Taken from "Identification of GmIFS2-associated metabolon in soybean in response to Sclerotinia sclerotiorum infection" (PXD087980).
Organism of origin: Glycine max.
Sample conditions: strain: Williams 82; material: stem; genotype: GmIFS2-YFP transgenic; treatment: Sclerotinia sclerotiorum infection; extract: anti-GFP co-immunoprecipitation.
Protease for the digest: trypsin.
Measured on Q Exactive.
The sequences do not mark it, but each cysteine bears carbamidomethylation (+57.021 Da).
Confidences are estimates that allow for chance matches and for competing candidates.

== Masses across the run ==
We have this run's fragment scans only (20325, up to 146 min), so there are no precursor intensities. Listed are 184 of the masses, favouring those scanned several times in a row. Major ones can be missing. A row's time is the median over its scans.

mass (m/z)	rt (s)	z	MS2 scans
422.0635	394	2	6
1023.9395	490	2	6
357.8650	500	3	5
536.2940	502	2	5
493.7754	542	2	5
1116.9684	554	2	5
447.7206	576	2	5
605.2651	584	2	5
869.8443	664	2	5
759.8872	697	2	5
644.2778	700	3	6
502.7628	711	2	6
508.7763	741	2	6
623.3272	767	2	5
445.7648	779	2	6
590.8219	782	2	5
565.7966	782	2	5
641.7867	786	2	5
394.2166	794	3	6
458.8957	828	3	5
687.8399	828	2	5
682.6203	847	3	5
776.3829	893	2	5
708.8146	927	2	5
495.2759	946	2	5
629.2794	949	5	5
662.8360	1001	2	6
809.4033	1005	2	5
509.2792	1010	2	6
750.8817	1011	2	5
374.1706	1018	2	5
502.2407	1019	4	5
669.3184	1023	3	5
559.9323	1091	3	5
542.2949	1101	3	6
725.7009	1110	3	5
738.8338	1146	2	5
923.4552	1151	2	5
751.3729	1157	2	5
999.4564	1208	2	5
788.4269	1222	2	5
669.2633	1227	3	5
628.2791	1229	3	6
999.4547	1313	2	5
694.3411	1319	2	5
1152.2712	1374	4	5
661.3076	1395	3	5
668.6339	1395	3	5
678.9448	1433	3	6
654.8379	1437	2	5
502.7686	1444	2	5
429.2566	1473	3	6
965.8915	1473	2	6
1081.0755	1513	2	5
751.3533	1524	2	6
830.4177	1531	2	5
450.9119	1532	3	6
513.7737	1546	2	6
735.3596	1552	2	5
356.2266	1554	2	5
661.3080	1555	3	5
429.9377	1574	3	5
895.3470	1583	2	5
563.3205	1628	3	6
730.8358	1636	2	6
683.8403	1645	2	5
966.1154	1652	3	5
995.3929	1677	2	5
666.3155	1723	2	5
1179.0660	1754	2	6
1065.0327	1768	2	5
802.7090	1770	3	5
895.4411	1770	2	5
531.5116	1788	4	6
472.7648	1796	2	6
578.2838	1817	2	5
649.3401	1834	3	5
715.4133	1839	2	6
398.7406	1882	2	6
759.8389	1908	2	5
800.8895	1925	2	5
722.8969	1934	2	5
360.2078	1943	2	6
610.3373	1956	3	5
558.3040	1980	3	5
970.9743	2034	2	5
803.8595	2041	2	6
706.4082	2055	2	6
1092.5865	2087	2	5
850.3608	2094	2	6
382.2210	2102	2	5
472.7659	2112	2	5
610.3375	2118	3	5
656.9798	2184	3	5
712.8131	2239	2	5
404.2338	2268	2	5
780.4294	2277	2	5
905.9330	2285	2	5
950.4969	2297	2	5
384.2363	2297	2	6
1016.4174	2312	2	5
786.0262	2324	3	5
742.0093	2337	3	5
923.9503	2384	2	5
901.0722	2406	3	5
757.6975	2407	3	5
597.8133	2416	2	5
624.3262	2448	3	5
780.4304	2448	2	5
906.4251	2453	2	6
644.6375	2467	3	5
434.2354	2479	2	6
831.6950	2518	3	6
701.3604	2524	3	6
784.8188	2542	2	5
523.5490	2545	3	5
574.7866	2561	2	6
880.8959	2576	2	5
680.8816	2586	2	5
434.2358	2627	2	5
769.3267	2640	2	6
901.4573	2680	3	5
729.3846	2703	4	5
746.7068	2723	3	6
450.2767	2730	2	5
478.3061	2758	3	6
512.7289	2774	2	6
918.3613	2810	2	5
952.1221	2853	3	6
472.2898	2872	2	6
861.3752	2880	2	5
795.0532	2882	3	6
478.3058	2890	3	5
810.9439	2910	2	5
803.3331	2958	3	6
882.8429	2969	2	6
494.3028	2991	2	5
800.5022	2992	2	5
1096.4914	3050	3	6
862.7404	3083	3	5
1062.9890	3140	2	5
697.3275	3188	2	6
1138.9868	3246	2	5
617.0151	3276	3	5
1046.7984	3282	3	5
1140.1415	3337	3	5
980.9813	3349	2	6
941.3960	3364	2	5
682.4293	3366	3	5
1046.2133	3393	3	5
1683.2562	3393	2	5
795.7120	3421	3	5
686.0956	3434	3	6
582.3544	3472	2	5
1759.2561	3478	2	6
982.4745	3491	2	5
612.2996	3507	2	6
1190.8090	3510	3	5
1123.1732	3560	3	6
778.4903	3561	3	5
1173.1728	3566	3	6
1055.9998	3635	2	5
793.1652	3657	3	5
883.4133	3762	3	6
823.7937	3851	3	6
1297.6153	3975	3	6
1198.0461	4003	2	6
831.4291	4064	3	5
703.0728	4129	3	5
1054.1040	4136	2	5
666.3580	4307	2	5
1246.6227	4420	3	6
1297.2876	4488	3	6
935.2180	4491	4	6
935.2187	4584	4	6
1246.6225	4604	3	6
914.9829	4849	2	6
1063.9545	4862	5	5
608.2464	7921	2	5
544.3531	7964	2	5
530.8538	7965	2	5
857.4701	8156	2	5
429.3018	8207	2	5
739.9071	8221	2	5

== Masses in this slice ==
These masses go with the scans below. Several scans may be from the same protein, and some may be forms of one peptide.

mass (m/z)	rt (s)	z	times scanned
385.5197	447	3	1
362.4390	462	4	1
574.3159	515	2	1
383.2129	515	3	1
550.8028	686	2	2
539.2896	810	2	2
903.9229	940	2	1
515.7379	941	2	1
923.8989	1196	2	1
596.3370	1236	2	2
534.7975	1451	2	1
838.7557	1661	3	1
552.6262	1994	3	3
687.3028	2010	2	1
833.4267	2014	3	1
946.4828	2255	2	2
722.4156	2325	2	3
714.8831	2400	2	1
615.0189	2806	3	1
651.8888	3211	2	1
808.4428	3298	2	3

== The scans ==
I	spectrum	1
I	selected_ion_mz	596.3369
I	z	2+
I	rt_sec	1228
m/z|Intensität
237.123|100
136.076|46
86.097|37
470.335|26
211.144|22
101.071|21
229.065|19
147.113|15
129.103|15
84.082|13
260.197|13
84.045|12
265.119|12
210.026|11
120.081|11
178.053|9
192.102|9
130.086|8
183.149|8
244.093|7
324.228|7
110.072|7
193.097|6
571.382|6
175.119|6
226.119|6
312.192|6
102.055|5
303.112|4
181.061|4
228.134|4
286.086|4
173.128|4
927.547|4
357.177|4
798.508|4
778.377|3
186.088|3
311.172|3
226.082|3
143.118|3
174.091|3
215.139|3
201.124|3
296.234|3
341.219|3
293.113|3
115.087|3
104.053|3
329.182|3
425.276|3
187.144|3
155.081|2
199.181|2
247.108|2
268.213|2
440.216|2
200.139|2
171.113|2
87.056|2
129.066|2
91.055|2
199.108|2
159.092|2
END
Match: TYENLTPLIK - very high
Source protein: Peptidase A1 domain-containing protein (LOC100809988, I1JGY9)
Labelled peaks: 84.045 [Imm-E-18], 84.082 [Imm-K-17], 86.097 [Imm-L/I], 87.056 [Imm-N], 102.055 [Imm-E], 129.103 [y1-18], 130.086 [y1-17], 136.076 [Imm-Y], 147.113 [y1], 171.113 [int(TP-28)], 183.149 [int(PL-28)], 187.144 [int(LT-28)], 199.108 [int(TP)], 200.139 [int(NL-28)], 211.144 [int(PL)], 215.139 [int(LT)], 226.082 [int(EN-18)], 228.134 [int(NL)], 237.123 [a2], 244.093 [int(EN)], 247.108 [b2-18], 260.197 [y2], 265.119 [b2], 293.113 [int(YE)], 311.172 [int(NLT-18)], 312.192 [int(LTP)], 324.228 [int(PLI)], 329.182 [int(NLT)], 357.177 [int(ENL)], 425.276 [int(LTPL)], 470.335 [y4], 571.382 [y5], 798.508 [y7], 927.547 [y8]

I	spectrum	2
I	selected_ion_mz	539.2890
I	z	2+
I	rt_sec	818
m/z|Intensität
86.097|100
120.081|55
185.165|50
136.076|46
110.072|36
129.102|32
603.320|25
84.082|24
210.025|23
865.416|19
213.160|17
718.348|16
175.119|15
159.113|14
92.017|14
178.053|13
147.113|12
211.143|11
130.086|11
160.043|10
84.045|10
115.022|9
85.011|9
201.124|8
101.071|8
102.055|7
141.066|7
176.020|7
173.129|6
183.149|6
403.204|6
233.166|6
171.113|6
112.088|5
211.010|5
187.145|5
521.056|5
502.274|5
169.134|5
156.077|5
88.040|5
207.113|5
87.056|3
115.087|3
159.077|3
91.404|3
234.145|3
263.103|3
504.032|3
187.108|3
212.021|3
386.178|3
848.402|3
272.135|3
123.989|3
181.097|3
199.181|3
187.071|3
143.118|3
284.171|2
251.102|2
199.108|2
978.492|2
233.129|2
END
Match: VLFDTVNNR - very high
Source protein: Peptidase A1 domain-containing protein (LOC100809988, I1JGY9)
Labelled peaks: 86.097 [Imm-L/I], 87.056 [Imm-N], 88.040 [Imm-D], 112.088 [Imm-R-17], 120.081 [Imm-F], 173.129 [int(TV-28)], 175.119 [y1], 185.165 [a2], 201.124 [int(TV)], 213.160 [b2], 263.103 [int(FD)], 272.135 [y2-17], 386.178 [y3-17], 403.204 [y3], 502.274 [y4], 603.320 [y5], 718.348 [y6], 865.416 [y7], 978.492 [y8]

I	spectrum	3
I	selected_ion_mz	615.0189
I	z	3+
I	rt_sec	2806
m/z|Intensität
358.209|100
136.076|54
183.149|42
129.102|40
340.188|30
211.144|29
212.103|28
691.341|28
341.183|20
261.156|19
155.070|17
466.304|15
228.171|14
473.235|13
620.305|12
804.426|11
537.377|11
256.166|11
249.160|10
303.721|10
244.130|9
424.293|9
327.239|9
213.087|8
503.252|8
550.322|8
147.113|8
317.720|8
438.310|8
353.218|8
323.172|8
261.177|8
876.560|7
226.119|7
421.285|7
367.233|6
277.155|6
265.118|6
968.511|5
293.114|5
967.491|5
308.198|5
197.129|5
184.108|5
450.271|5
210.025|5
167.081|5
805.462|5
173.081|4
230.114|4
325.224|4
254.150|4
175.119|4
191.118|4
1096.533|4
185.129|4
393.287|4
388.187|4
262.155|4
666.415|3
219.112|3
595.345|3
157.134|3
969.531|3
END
Match: VKVPLPIEYLAFDPNK - very high
Source protein: Peptidase A1 domain-containing protein (LOC100809988, I1JGY9)
Labelled peaks: 129.102 [y1-18], 136.076 [Imm-Y], 147.113 [y1], 157.134 [int(LA-28)], 184.108 [int(PN-28)], 185.129 [int(LA)], 191.118 [int(AF-28)], 197.129 [int(VP)], 211.144 [b2-17], 212.103 [int(PN)], 213.087 [int(DP)], 219.112 [int(AF)], 228.171 [b2], 244.130 [y2-17], 249.160 [int(YL-28)], 261.156 [y2], 265.118 [int(EY-28)], 277.155 [int(YL)], 293.114 [int(EY)], 308.198 [int(PLP)], 317.720 [b6^2], 325.224 [int(KVP)], 327.239 [b3], 340.188 [int(PIE)], 341.183 [y3-17], 358.209 [y3], 421.285 [int(PLPI)], 424.293 [b4], 438.310 [int(KVPL)], 473.235 [y4], 503.252 [int(PIEY)], 537.377 [b5], 550.322 [int(PLPIE)], 620.305 [y5], 691.341 [y6], 804.426 [y7], 876.560 [b8], 967.491 [y8], 1096.533 [y9]

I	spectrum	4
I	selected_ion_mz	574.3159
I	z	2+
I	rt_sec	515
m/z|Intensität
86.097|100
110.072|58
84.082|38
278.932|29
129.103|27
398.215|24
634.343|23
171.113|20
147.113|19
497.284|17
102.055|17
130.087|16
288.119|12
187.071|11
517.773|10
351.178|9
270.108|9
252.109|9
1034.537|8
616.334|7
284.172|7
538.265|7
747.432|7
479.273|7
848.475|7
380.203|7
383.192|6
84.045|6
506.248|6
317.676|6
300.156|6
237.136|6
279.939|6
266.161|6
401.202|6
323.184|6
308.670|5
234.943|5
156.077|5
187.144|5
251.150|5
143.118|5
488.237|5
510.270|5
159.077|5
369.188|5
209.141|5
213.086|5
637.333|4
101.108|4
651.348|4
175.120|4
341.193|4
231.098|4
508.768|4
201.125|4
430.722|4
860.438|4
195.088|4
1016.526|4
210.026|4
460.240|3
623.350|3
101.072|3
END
Match: IGETLHVGGHK - very high
Source protein: Uncharacterized protein (LOC100137078, C6T1W3)
Labelled peaks: 84.045 [Imm-E-18], 84.082 [Imm-K-17], 86.097 [Imm-L/I], 101.108 [Imm-K], 102.055 [Imm-E], 110.072 [Imm-H], 129.103 [y1-18], 130.087 [y1-17], 143.118 [a2], 147.113 [y1], 159.077 [int(GE-28)], 171.113 [b2], 187.071 [int(GE)], 195.088 [int(GH)], 209.141 [int(HV-28)], 213.086 [int(ET-18)], 231.098 [int(ET)], 237.136 [int(HV)], 251.150 [int(LH)], 252.109 [int(GGH)], 266.161 [y2-18], 270.108 [int(GET-18)], 284.172 [y2], 288.119 [int(GET)], 300.156 [b3], 317.676 [y6^2], 323.184 [y3-18], 341.193 [y3], 351.178 [int(HVGG)], 380.203 [y4-18], 383.192 [b4-18], 398.215 [y4], 401.202 [b4], 497.284 [y5], 508.768 [y10-18^2], 517.773 [y10^2], 623.350 [a6], 634.343 [y6], 651.348 [b6], 747.432 [y7], 848.475 [y8], 1016.526 [y10-18], 1034.537 [y10]

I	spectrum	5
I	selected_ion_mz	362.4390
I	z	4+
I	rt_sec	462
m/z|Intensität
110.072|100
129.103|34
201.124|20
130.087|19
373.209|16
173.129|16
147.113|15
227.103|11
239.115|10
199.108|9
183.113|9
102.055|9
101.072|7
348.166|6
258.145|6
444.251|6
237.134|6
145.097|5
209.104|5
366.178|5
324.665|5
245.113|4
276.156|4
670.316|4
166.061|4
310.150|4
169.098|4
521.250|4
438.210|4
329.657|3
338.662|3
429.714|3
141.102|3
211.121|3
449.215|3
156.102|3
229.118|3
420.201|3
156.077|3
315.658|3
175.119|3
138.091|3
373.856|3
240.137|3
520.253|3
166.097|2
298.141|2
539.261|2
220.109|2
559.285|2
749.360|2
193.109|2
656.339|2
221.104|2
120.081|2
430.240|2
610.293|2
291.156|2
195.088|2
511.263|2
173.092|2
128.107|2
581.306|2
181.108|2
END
Match: VEVHTAQTHAPEK - very high
Labelled peaks: 101.072 [Imm-Q], 102.055 [Imm-E], 110.072 [Imm-H], 129.103 [y1-18], 130.087 [y1-17], 141.102 [int(AP-28)], 145.097 [int(TA-28)], 147.113 [y1], 169.098 [int(AP)], 173.092 [int(TA)], 181.108 [int(HA-28)], 199.108 [int(PE-28)], 201.124 [a2], 209.104 [int(HA)], 211.121 [int(HT-28)], 221.104 [int(HT-18)], 227.103 [int(PE)], 229.118 [b2], 237.134 [int(VH)], 239.115 [int(HT)], 258.145 [y2-18], 276.156 [y2], 291.156 [y5^2], 298.141 [int(APE)], 310.150 [int(HTA)], 348.166 [int(EVH-18)], 366.178 [int(EVH)], 373.209 [y3], 373.856 [y10^3], 438.210 [int(HTAQ)], 581.306 [y5]

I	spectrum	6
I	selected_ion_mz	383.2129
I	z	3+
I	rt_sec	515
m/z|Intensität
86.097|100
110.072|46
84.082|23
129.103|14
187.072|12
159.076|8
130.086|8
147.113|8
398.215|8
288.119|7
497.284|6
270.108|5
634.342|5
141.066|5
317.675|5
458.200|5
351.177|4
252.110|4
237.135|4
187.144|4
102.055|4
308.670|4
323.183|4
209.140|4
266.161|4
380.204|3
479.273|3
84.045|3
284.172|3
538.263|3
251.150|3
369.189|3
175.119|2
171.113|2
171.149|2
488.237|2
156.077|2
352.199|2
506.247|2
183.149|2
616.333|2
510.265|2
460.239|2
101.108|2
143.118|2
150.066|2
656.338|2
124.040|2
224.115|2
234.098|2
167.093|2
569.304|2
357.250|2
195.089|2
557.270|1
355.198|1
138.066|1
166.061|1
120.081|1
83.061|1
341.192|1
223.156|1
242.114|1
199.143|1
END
The same neutral mass as scan 4, in a different charge state and at about the same time. Shared peaks include scan 4's b2, y1, y2, y3, y4, y5, y6 and y6^2.
Match: IGETLHVGGHK - very high
Source protein: Uncharacterized protein (LOC100137078, C6T1W3)
Labelled peaks: 84.045 [Imm-E-18], 84.082 [Imm-K-17], 86.097 [Imm-L/I], 101.108 [Imm-K], 102.055 [Imm-E], 110.072 [Imm-H], 129.103 [y1-18], 130.086 [y1-17], 143.118 [a2], 147.113 [y1], 159.076 [int(GE-28)], 167.093 [int(GH-28)], 171.113 [b2], 187.072 [int(GE)], 195.089 [int(GH)], 209.140 [int(HV-28)], 223.156 [int(LH-28)], 237.135 [int(HV)], 251.150 [int(LH)], 252.110 [int(GGH)], 266.161 [y2-18], 270.108 [int(GET-18)], 284.172 [y2], 288.119 [int(GET)], 317.675 [y6^2], 323.183 [y3-18], 341.192 [y3], 351.177 [int(HVGG)], 352.199 [int(TLH)], 380.204 [y4-18], 398.215 [y4], 497.284 [y5], 634.342 [y6]
Apparently also in the isolation window: RGEDVVHPLK [z=3] - 357.250 [y3], 458.200 [b4], 557.270 [b5], 656.338 [b6]

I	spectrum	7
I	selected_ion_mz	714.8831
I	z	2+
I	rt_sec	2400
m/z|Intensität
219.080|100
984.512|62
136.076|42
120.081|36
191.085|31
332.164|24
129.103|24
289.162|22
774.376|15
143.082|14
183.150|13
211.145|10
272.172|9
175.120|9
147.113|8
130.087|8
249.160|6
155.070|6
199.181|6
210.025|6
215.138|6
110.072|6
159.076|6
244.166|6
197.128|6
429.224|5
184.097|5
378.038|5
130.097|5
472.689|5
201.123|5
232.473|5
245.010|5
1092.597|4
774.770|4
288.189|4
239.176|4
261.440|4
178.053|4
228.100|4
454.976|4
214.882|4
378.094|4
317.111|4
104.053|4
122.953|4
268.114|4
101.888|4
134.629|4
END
Match: SMLIPLLQEDNR - very high
Source protein: Uncharacterized protein (LOC100777319, A0A0R0JBY6)
Labelled peaks: 104.053 [Imm-M], 175.120 [y1], 183.150 [int(IP-28)], 191.085 [a2], 211.145 [int(IP)], 219.080 [b2], 289.162 [y2], 332.164 [b3], 774.376 [y6], 984.512 [y8]

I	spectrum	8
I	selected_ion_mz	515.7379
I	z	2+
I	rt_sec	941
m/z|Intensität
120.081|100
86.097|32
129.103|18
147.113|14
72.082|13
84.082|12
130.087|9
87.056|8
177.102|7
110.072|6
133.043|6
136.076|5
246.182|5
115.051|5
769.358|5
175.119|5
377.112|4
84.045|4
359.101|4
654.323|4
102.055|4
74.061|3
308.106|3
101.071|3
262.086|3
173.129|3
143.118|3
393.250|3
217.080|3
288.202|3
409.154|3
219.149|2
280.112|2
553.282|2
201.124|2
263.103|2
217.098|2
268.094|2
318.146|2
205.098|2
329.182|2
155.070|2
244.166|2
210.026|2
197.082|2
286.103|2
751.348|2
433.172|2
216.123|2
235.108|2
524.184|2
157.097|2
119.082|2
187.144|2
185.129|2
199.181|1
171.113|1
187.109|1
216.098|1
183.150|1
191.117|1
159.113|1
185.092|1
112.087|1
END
Match: GGFDTCFVK - very high
Source protein: Peptidase A1 domain-containing protein (LOC100809988, I1JGY9)
Labelled peaks: 72.082 [Imm-V], 74.061 [Imm-T], 84.082 [Imm-K-17], 87.056 [a2], 115.051 [b2], 120.081 [Imm-F], 129.103 [y1-18], 130.087 [y1-17], 133.043 [Imm-C(cam)], 147.113 [y1], 177.102 [int(GF-28)], 205.098 [int(GF)], 235.108 [int(FD-28)], 246.182 [y2], 262.086 [int(TC)], 263.103 [int(FD)], 280.112 [int(CF-28)], 308.106 [int(CF)], 359.101 [int(DTC-18)], 377.112 [int(DTC)], 393.250 [y3], 409.154 [int(TCF)], 524.184 [int(FDTC)], 553.282 [y4], 654.323 [y5], 751.348 [y6-18], 769.358 [y6]

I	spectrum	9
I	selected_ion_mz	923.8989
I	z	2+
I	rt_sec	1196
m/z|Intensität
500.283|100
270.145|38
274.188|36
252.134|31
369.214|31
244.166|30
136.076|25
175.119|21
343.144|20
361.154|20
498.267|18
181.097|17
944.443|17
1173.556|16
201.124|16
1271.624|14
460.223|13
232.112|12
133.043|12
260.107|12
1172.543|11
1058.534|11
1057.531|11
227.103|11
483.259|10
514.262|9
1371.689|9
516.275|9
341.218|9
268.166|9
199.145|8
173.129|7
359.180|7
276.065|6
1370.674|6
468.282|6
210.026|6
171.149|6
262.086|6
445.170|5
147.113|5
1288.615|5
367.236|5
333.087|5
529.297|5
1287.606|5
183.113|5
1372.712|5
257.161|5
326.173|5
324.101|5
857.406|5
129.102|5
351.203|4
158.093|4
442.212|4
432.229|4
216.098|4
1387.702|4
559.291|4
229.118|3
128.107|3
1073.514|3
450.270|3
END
Match: YCDGSSFTGDVEAVDPK - high
Source protein: Pectin acetylesterase (LOC100781246, I1MMH5)
Labelled peaks: 129.102 [y1-18], 133.043 [Imm-C(cam)], 136.076 [Imm-Y], 147.113 [y1], 244.166 [y2], 324.101 [b2], 529.297 [y5]

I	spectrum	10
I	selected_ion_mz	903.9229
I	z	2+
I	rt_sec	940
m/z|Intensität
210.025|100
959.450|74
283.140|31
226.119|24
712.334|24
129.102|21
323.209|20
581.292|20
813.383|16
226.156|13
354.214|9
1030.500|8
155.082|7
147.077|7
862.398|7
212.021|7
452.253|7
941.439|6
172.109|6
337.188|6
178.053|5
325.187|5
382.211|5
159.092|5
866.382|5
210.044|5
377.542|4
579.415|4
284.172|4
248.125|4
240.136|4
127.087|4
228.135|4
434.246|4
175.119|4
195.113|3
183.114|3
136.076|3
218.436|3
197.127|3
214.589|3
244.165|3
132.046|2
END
Match: GPQVYTMAPPKEEMTQ - very high
Labelled peaks: 127.087 [a2], 136.076 [Imm-Y], 147.077 [y1], 155.082 [b2], 248.125 [y2], 283.140 [b3], 323.209 [int(PPK)], 325.187 [int(PQV)], 354.214 [a4], 382.211 [b4], 452.253 [int(PPKE)], 581.292 [int(PPKEE)], 712.334 [int(PPKEEM)], 862.398 [y7], 941.439 [y8-18], 959.450 [y8]

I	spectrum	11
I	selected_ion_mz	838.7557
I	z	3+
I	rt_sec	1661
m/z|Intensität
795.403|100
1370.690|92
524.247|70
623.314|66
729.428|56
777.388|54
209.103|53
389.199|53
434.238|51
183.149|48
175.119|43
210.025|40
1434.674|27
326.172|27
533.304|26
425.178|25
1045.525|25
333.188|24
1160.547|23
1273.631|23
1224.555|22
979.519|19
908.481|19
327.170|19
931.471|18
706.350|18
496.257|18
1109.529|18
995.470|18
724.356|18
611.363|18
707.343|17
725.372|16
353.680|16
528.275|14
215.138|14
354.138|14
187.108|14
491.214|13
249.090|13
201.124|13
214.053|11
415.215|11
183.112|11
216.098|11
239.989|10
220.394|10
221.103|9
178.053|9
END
Match: AHTDVVTAIATPIDNSDM[+15.9949]IVTASR - very high
Source protein: Small ribosomal subunit protein RACK1 (Q39836)
Labelled peaks: 175.119 [y1], 183.112 [int(VT-18)], 201.124 [int(VT)], 209.103 [b2], 326.172 [int(PID)], 333.188 [y3], 353.680 [b7-18^2], 354.138 [int(HTD)], 389.199 [b8-18^2], 425.178 [b4], 434.238 [y4], 524.247 [b5], 533.304 [y5], 623.314 [b6], 706.350 [b7-18], 724.356 [b7], 729.428 [y7-64], 777.388 [b8-18], 795.403 [b8], 908.481 [b9], 979.519 [b10], 995.470 [y9], 1045.525 [y10-64], 1109.529 [y10], 1160.547 [y11-64], 1224.555 [y11], 1273.631 [y12-64], 1370.690 [y13-64], 1434.674 [y13]

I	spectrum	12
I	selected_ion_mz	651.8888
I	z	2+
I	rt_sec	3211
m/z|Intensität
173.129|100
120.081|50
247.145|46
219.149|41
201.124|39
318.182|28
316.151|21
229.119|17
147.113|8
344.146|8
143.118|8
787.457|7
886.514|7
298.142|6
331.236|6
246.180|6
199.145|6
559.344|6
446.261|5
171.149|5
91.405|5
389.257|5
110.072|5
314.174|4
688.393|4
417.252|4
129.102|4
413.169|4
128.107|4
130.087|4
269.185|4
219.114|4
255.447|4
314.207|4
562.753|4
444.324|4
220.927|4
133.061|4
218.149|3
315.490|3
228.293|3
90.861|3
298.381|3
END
Match: VFAVVVEDLLAK - very high
Source protein: Pectin acetylesterase (LOC100781246, I1MMH5)
Labelled peaks: 120.081 [Imm-F], 129.102 [y1-18], 130.087 [y1-17], 147.113 [y1], 171.149 [int(VV-28)], 199.145 [int(VV)], 201.124 [y2-17], 218.149 [y2], 219.114 [int(FA)], 219.149 [a2], 229.119 [int(VE)], 247.145 [b2], 314.207 [y3-17], 318.182 [b3], 331.236 [y3], 344.146 [int(VED)], 389.257 [a4], 417.252 [b4], 444.324 [y4], 559.344 [y5], 688.393 [y6], 787.457 [y7], 886.514 [y8]

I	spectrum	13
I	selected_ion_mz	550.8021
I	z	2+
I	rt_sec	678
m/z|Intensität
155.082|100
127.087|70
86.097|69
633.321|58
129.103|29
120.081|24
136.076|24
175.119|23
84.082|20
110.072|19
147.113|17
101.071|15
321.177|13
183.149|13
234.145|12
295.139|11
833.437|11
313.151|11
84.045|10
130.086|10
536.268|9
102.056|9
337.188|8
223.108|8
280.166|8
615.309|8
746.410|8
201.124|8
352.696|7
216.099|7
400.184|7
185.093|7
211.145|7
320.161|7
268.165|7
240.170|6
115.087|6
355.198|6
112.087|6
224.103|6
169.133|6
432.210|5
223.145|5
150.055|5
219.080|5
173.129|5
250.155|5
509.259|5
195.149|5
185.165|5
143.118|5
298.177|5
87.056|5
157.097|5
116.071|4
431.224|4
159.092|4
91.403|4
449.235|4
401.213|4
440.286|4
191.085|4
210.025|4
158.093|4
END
Match: GPLSLPSQSSK - very high
Source protein: Peptidase A1 domain-containing protein (LOC100809988, I1JGY9)
Labelled peaks: 84.045 [Imm-Q-17], 84.082 [Imm-K-17], 86.097 [Imm-L/I], 101.071 [Imm-Q], 127.087 [a2], 129.103 [y1-18], 130.086 [y1-17], 147.113 [y1], 155.082 [b2], 157.097 [int(PS-28)], 173.129 [int(LS-28)], 183.149 [int(PL-28)], 185.093 [int(PS)], 201.124 [int(LS)], 211.145 [int(PL)], 216.099 [int(SQ)], 234.145 [y2], 240.170 [a3], 250.155 [b3-18], 268.165 [b3], 280.166 [int(PLS-18)], 295.139 [int(PSQ-18)], 298.177 [int(PLS)], 313.151 [int(PSQ)], 321.177 [y3], 337.188 [b4-18], 355.198 [b4], 400.184 [int(PSQS)], 431.224 [y4-18], 432.210 [y4-17], 449.235 [y4], 536.268 [y5], 615.309 [y6-18], 633.321 [y6], 746.410 [y7], 833.437 [y8]

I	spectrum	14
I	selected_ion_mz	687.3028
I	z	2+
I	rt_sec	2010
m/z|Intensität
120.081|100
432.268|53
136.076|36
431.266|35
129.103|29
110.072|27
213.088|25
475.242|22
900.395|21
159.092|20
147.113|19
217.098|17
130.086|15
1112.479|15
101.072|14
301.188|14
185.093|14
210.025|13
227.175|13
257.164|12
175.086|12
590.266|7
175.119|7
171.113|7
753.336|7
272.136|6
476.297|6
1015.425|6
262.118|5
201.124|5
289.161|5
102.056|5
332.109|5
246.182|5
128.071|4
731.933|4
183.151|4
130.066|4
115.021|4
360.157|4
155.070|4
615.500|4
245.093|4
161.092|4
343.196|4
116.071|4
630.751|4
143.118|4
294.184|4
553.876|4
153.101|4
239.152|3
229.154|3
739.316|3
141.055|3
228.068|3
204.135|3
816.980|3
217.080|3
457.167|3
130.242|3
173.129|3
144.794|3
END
Match: FNPDFYDWNR - very high
Source protein: Pectin acetylesterase (LOC100781246, I1MMH5)
Labelled peaks: 120.081 [Imm-F], 136.076 [Imm-Y], 159.092 [Imm-W], 175.119 [y1], 245.093 [b2-17], 262.118 [b2], 272.136 [y2-17], 289.161 [y2], 360.157 [int(PDF)], 457.167 [b4-17], 475.242 [y3], 590.266 [y4], 753.336 [y5], 900.395 [y6], 1015.425 [y7], 1112.479 [y8]

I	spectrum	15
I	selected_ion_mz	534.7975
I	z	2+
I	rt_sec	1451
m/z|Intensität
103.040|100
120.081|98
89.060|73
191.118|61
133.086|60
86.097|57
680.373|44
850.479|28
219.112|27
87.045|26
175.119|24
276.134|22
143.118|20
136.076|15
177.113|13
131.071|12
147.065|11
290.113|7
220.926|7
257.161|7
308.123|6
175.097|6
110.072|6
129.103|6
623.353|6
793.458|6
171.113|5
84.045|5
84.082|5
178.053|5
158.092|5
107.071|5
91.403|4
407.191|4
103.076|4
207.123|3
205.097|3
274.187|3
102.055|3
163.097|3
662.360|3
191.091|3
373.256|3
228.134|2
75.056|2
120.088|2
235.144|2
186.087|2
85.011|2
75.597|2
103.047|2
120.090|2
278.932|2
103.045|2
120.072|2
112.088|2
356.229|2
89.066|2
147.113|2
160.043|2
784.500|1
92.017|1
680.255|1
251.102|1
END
Match: AFGIGSYVVR - very high
Source protein: Peptidase A1 domain-containing protein (LOC100809988, I1JGY9)
Labelled peaks: 86.097 [Imm-L/I], 112.088 [Imm-R-17], 120.081 [Imm-F], 136.076 [Imm-Y], 143.118 [int(GI-28)], 158.092 [y1-17], 171.113 [int(GI)], 175.119 [y1], 191.118 [a2], 205.097 [int(FG)], 219.112 [b2], 228.134 [int(GIG)], 251.102 [int(SY)], 257.161 [y2-17], 274.187 [y2], 276.134 [b3], 290.113 [int(GSY-18)], 308.123 [int(GSY)], 356.229 [y3-17], 373.256 [y3], 407.191 [int(GSYV)], 623.353 [y5], 662.360 [y6-18], 680.373 [y6], 793.458 [y7], 850.479 [y8]

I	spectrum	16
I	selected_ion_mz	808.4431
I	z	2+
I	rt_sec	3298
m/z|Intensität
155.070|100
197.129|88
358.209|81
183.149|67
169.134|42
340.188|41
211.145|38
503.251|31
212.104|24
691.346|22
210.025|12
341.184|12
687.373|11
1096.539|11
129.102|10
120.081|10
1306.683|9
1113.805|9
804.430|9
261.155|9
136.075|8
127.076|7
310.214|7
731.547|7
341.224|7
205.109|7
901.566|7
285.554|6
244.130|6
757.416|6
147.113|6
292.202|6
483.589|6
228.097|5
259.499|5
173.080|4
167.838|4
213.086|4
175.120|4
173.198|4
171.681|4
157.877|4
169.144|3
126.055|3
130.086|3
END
Against scan 3, this peptide measures about 227.16 Da lighter. Shared peaks include that scan's y1, y2, y3, y6, y7 and y9. Moved by the same mass: that scan's b4 to 197.129 (b2 here), b5 to 310.214 (b3 here).
Match: VPLPIEYLAFDPNK - very high
Source protein: Peptidase A1 domain-containing protein (LOC100809988, I1JGY9)
Labelled peaks: 120.081 [Imm-F], 129.102 [y1-18], 130.086 [y1-17], 136.075 [Imm-Y], 147.113 [y1], 169.134 [a2], 183.149 [int(PL-28)], 197.129 [b2], 211.145 [int(PL)], 212.104 [int(PN)], 213.086 [int(DP)], 244.130 [y2-17], 261.155 [y2], 292.202 [b3-18], 310.214 [b3], 340.188 [int(PIE)], 341.184 [y3-17], 358.209 [y3], 503.251 [int(PIEY)], 687.373 [int(PIEYLA)], 691.346 [y6], 804.430 [y7], 1096.539 [y9], 1306.683 [y11]

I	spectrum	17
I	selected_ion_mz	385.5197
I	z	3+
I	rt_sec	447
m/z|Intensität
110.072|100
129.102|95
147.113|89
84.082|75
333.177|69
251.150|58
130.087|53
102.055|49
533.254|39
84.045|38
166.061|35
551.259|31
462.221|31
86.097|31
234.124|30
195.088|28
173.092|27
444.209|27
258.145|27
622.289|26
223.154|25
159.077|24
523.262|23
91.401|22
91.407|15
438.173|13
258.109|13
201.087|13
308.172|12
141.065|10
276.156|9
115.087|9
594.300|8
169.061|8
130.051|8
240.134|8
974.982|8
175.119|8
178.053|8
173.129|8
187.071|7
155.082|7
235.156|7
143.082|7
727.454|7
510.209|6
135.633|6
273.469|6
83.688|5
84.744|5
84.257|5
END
Match: IHGEGGAAEGEK - very high
Source protein: Uncharacterized protein (LOC100137078, C6T1W3)
Labelled peaks: 84.045 [Imm-E-18], 84.082 [Imm-K-17], 86.097 [Imm-L/I], 102.055 [Imm-E], 110.072 [Imm-H], 115.087 [int(AA-28)], 129.102 [y1-18], 130.087 [y1-17], 143.082 [int(AA)], 147.113 [y1], 159.077 [int(GE-28)], 169.061 [int(GE-18)], 173.092 [int(AE-28)], 187.071 [int(GE)], 195.088 [int(HG)], 201.087 [int(AE)], 223.154 [a2], 251.150 [b2], 258.109 [int(AEG)], 258.145 [y2-18], 276.156 [y2], 308.172 [b3], 333.177 [y3], 444.209 [y4-18], 462.221 [y4], 523.262 [a6], 533.254 [y5], 551.259 [b6], 594.300 [a7], 622.289 [b7]

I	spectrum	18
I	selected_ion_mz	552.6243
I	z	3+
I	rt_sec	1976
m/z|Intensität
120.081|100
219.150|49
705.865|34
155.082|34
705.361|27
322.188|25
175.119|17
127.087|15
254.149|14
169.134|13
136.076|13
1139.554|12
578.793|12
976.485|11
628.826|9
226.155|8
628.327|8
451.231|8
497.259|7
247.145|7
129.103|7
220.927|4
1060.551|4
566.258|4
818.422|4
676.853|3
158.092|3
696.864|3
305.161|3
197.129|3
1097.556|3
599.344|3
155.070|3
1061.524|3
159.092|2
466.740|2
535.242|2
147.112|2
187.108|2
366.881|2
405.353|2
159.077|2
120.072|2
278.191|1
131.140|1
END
Match: FVGPVYSAIRDEFR - very high
Source protein: Peptidase A1 domain-containing protein (LOC100809988, I1JGY9)
Labelled peaks: 120.081 [Imm-F], 127.087 [int(GP-28)], 136.076 [Imm-Y], 155.082 [int(GP)], 158.092 [y1-17], 159.077 [int(SA)], 169.134 [int(PV-28)], 175.119 [y1], 197.129 [int(PV)], 219.150 [a2], 247.145 [b2], 254.149 [int(VGP)], 305.161 [y2-17], 322.188 [y2], 451.231 [y3], 497.259 [y8^2], 566.258 [y4], 578.793 [y9^2], 628.327 [y10^2], 628.826 [y10^2 M+1], 676.853 [y11^2], 705.361 [y12^2], 705.865 [y12^2 M+1], 818.422 [y6-17], 976.485 [y8-17], 1139.554 [y9-17]

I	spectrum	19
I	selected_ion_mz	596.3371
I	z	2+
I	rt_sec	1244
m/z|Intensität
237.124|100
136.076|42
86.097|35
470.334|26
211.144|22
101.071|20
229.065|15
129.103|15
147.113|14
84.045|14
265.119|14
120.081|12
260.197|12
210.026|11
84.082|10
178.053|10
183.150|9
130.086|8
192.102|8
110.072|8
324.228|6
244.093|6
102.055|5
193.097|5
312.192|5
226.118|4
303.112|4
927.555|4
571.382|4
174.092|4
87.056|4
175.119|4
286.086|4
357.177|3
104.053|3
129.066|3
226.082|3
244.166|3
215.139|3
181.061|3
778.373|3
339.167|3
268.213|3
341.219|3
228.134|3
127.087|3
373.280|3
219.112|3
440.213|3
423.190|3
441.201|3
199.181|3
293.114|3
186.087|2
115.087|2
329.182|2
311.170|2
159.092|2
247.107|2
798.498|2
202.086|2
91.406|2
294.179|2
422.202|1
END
Same precursor as scan 1 and at about the same time. Shared peaks include that scan's b2, y1, y2, y4, y5 and y8.
Match: TYENLTPLIK - very high
Source protein: Peptidase A1 domain-containing protein (LOC100809988, I1JGY9)
Labelled peaks: 84.045 [Imm-E-18], 84.082 [Imm-K-17], 86.097 [Imm-L/I], 87.056 [Imm-N], 102.055 [Imm-E], 129.103 [y1-18], 130.086 [y1-17], 136.076 [Imm-Y], 147.113 [y1], 183.150 [int(PL-28)], 211.144 [int(PL)], 215.139 [int(LT)], 226.082 [int(EN-18)], 228.134 [int(NL)], 237.124 [a2], 244.093 [int(EN)], 247.107 [b2-18], 260.197 [y2], 265.119 [b2], 293.114 [int(YE)], 294.179 [int(LTP-18)], 311.170 [int(NLT-18)], 312.192 [int(LTP)], 324.228 [int(PLI)], 329.182 [int(NLT)], 339.167 [int(ENL-18)], 357.177 [int(ENL)], 373.280 [y3], 470.334 [y4], 571.382 [y5], 927.555 [y8]

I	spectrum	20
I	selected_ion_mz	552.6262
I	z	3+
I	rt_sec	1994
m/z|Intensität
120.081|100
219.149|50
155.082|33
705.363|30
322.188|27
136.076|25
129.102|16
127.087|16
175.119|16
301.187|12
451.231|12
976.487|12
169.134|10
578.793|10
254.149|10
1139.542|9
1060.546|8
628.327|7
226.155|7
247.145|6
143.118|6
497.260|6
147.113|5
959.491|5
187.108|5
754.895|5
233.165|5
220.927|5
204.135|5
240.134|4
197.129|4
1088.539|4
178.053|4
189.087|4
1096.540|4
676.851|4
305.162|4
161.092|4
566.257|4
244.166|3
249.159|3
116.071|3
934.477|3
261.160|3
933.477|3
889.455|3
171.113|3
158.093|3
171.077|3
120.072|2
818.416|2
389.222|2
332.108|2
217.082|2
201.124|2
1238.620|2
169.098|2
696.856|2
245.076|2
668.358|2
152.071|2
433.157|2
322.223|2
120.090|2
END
The same precursor as scan 18 and at about the same time. Shared peaks include scan 18's y2, y3, y4, y8^2, y9^2, y10^2, y11^2 and y12^2.
Match: FVGPVYSAIRDEFR - very high
Source protein: Peptidase A1 domain-containing protein (LOC100809988, I1JGY9)
Labelled peaks: 120.081 [Imm-F], 127.087 [int(GP-28)], 136.076 [Imm-Y], 155.082 [int(GP)], 158.093 [y1-17], 169.134 [int(PV-28)], 175.119 [y1], 197.129 [int(PV)], 217.082 [int(DE-28)], 219.149 [a2], 245.076 [int(DE)], 247.145 [b2], 254.149 [int(VGP)], 305.162 [y2-17], 322.188 [y2], 451.231 [y3], 497.260 [y8^2], 566.257 [y4], 578.793 [y9^2], 628.327 [y10^2], 676.851 [y11^2], 696.856 [y12-17^2], 705.363 [y12^2], 754.895 [y13^2], 818.416 [y6-17], 889.455 [y7-17], 976.487 [y8-17], 1139.542 [y9-17], 1238.620 [y10-17]

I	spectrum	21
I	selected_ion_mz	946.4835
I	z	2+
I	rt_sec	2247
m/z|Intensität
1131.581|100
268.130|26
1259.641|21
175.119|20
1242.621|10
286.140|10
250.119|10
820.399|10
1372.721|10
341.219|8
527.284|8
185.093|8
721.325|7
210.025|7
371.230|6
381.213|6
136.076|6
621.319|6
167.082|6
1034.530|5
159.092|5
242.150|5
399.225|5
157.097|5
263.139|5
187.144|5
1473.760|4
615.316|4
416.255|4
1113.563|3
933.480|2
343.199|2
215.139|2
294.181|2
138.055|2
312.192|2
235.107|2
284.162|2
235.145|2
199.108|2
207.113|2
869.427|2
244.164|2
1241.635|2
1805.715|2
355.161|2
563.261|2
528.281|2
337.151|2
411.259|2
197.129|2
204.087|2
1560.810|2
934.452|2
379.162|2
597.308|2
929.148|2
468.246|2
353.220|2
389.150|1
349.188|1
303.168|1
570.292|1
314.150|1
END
Match: FSPSTLQPTIVSASWDR - very high
Source protein: Small ribosomal subunit protein RACK1 (Q39836)
Labelled peaks: 157.097 [int(SP-28)], 159.092 [Imm-W], 167.082 [int(SP-18)], 175.119 [y1], 185.093 [int(SP)], 187.144 [int(TL-28)], 197.129 [int(TL-18)], 199.108 [int(PT)], 207.113 [a2], 215.139 [int(TL)], 235.107 [b2], 242.150 [int(LQ)], 268.130 [int(PST-18)], 286.140 [int(PST)], 294.181 [int(PTI-18)], 312.192 [int(PTI)], 314.150 [b3-18], 343.199 [int(TLQ)], 371.230 [int(IVSA)], 399.225 [int(PSTL)], 411.259 [int(PTIV)], 527.284 [int(PSTLQ)], 563.261 [y4], 615.316 [b6-18], 621.319 [y11-18^2], 721.325 [y6], 820.399 [y7], 933.480 [y8], 1034.530 [y9], 1113.563 [y10-18], 1131.581 [y10], 1241.635 [b12-17], 1242.621 [y11-17], 1259.641 [y11], 1372.721 [y12], 1473.760 [y13], 1560.810 [y14]

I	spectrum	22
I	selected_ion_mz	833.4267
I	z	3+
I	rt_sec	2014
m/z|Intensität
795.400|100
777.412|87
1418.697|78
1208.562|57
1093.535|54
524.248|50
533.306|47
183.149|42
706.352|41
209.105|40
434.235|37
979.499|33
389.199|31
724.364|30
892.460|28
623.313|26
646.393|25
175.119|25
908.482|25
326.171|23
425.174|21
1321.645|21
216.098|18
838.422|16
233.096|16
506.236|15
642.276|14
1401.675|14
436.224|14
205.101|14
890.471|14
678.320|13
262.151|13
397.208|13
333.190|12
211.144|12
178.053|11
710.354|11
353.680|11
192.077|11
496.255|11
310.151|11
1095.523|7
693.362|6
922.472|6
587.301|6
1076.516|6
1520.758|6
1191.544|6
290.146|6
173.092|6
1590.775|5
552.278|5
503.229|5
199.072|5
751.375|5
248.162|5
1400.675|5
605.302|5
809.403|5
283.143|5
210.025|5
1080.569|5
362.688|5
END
Against scan 11, the neutral mass is about 15.99 Da lighter. Recurring here: scan 11's b6, b7, b8, b9, y1, y3, y4 and y5. Shifted by that mass: scan 11's y9 to 979.499, y10 to 1093.535, y11 to 1208.562, y13 to 1418.697.
Match: AHTDVVTAIATPIDNSDMIVTASR - very high
Source protein: Small ribosomal subunit protein RACK1 (Q39836)
Labelled peaks: 173.092 [int(TA)], 175.119 [y1], 183.149 [int(PI-28)], 209.105 [b2], 211.144 [int(PI)], 262.151 [y2], 310.151 [b3], 326.171 [int(PID)], 333.190 [y3], 353.680 [b7-18^2], 362.688 [b7^2], 389.199 [b8-18^2], 425.174 [b4], 434.235 [y4], 496.255 [a5], 506.236 [b5-18], 524.248 [b5], 533.306 [y5], 605.302 [b6-18], 623.313 [b6], 642.276 [int(PIDNSD)], 646.393 [y6], 706.352 [b7-18], 724.364 [b7], 751.375 [b15-18^2], 795.400 [b8], 890.471 [b9-18], 892.460 [y8], 908.482 [b9], 979.499 [y9], 1076.516 [y10-17], 1080.569 [b11], 1093.535 [y10], 1191.544 [y11-17], 1208.562 [y11], 1321.645 [y12], 1400.675 [y13-18], 1401.675 [y13-17], 1418.697 [y13], 1590.775 [y15]

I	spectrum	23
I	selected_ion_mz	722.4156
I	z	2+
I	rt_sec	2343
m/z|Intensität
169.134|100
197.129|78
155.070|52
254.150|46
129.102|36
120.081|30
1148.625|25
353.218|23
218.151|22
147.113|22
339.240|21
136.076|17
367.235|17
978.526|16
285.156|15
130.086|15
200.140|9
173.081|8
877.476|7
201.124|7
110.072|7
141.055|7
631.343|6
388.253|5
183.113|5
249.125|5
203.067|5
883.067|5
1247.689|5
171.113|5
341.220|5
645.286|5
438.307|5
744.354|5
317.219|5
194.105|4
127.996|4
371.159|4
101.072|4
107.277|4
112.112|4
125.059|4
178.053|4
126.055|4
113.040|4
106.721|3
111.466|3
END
Match: VPVGITFVENAVAK - very high
Source protein: Pectin acetylesterase (LOC100781246, I1MMH5)
Labelled peaks: 120.081 [Imm-F], 129.102 [y1-18], 130.086 [y1-17], 147.113 [y1], 169.134 [a2], 171.113 [int(GI)], 197.129 [b2], 200.140 [y2-18], 201.124 [y2-17], 218.151 [y2], 249.125 [int(TF)], 254.150 [int(PVG)], 285.156 [int(NAV)], 317.219 [y3], 353.218 [b4], 367.235 [int(PVGI)], 388.253 [y4], 631.343 [y6], 877.476 [y8], 978.526 [y9], 1148.625 [y11], 1247.689 [y12]

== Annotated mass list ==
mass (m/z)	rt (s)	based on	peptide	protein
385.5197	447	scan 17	IHGEGGAAEGEK	Uncharacterized protein (C6T1W3)
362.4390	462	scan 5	VEVHTAQTHAPEK	-
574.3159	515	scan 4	IGETLHVGGHK	Uncharacterized protein (C6T1W3)
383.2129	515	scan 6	IGETLHVGGHK	Uncharacterized protein (C6T1W3)
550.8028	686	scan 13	GPLSLPSQSSK	Peptidase A1 domain-containing protein (I1JGY9)
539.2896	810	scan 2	VLFDTVNNR	Peptidase A1 domain-containing protein (I1JGY9)
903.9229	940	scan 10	GPQVYTMAPPKEEMTQ	-
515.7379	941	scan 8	GGFDTCFVK	Peptidase A1 domain-containing protein (I1JGY9)
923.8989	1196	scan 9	YCDGSSFTGDVEAVDPK	Pectin acetylesterase (I1MMH5)
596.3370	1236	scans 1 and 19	TYENLTPLIK	Peptidase A1 domain-containing protein (I1JGY9)
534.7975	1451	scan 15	AFGIGSYVVR	Peptidase A1 domain-containing protein (I1JGY9)
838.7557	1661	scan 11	AHTDVVTAIATPIDNSDM[+15.9949]IVTASR	Small ribosomal subunit protein RACK1 (Q39836)
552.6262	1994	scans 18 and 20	FVGPVYSAIRDEFR	Peptidase A1 domain-containing protein (I1JGY9)
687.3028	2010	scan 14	FNPDFYDWNR	Pectin acetylesterase (I1MMH5)
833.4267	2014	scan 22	AHTDVVTAIATPIDNSDMIVTASR	Small ribosomal subunit protein RACK1 (Q39836)
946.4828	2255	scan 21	FSPSTLQPTIVSASWDR	Small ribosomal subunit protein RACK1 (Q39836)
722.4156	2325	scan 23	VPVGITFVENAVAK	Pectin acetylesterase (I1MMH5)
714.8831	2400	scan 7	SMLIPLLQEDNR	Uncharacterized protein (A0A0R0JBY6)
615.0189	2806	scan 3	VKVPLPIEYLAFDPNK	Peptidase A1 domain-containing protein (I1JGY9)
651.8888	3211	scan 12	VFAVVVEDLLAK	Pectin acetylesterase (I1MMH5)
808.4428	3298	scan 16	VPLPIEYLAFDPNK	Peptidase A1 domain-containing protein (I1JGY9)

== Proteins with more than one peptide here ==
- Scans 1, 2, 3, 8, 13, 15, 16, 18, 19 and 20: 8 peptides of Peptidase A1 domain-containing protein (LOC100809988, I1JGY9). These scans cover residues 102-111, 239-249, 309-324, 339-352, 363-381 and 434-442 of its 451 residues.
- Scans 4, 6 and 17: 2 peptides of Uncharacterized protein (LOC100137078, C6T1W3). These scans cover residues 8-18 and 77-88 of its 113 residues.
- Scans 9, 12, 14 and 23: 4 peptides of Pectin acetylesterase (LOC100781246, I1MMH5). These scans cover residues 40-53, 124-133, 138-154 and 164-175 of its 414 residues.
- Scans 11, 21 and 22: 2 peptides of Small ribosomal subunit protein RACK1 (Q39836). These scans cover residues 13-36 and 157-173 of its 325 residues.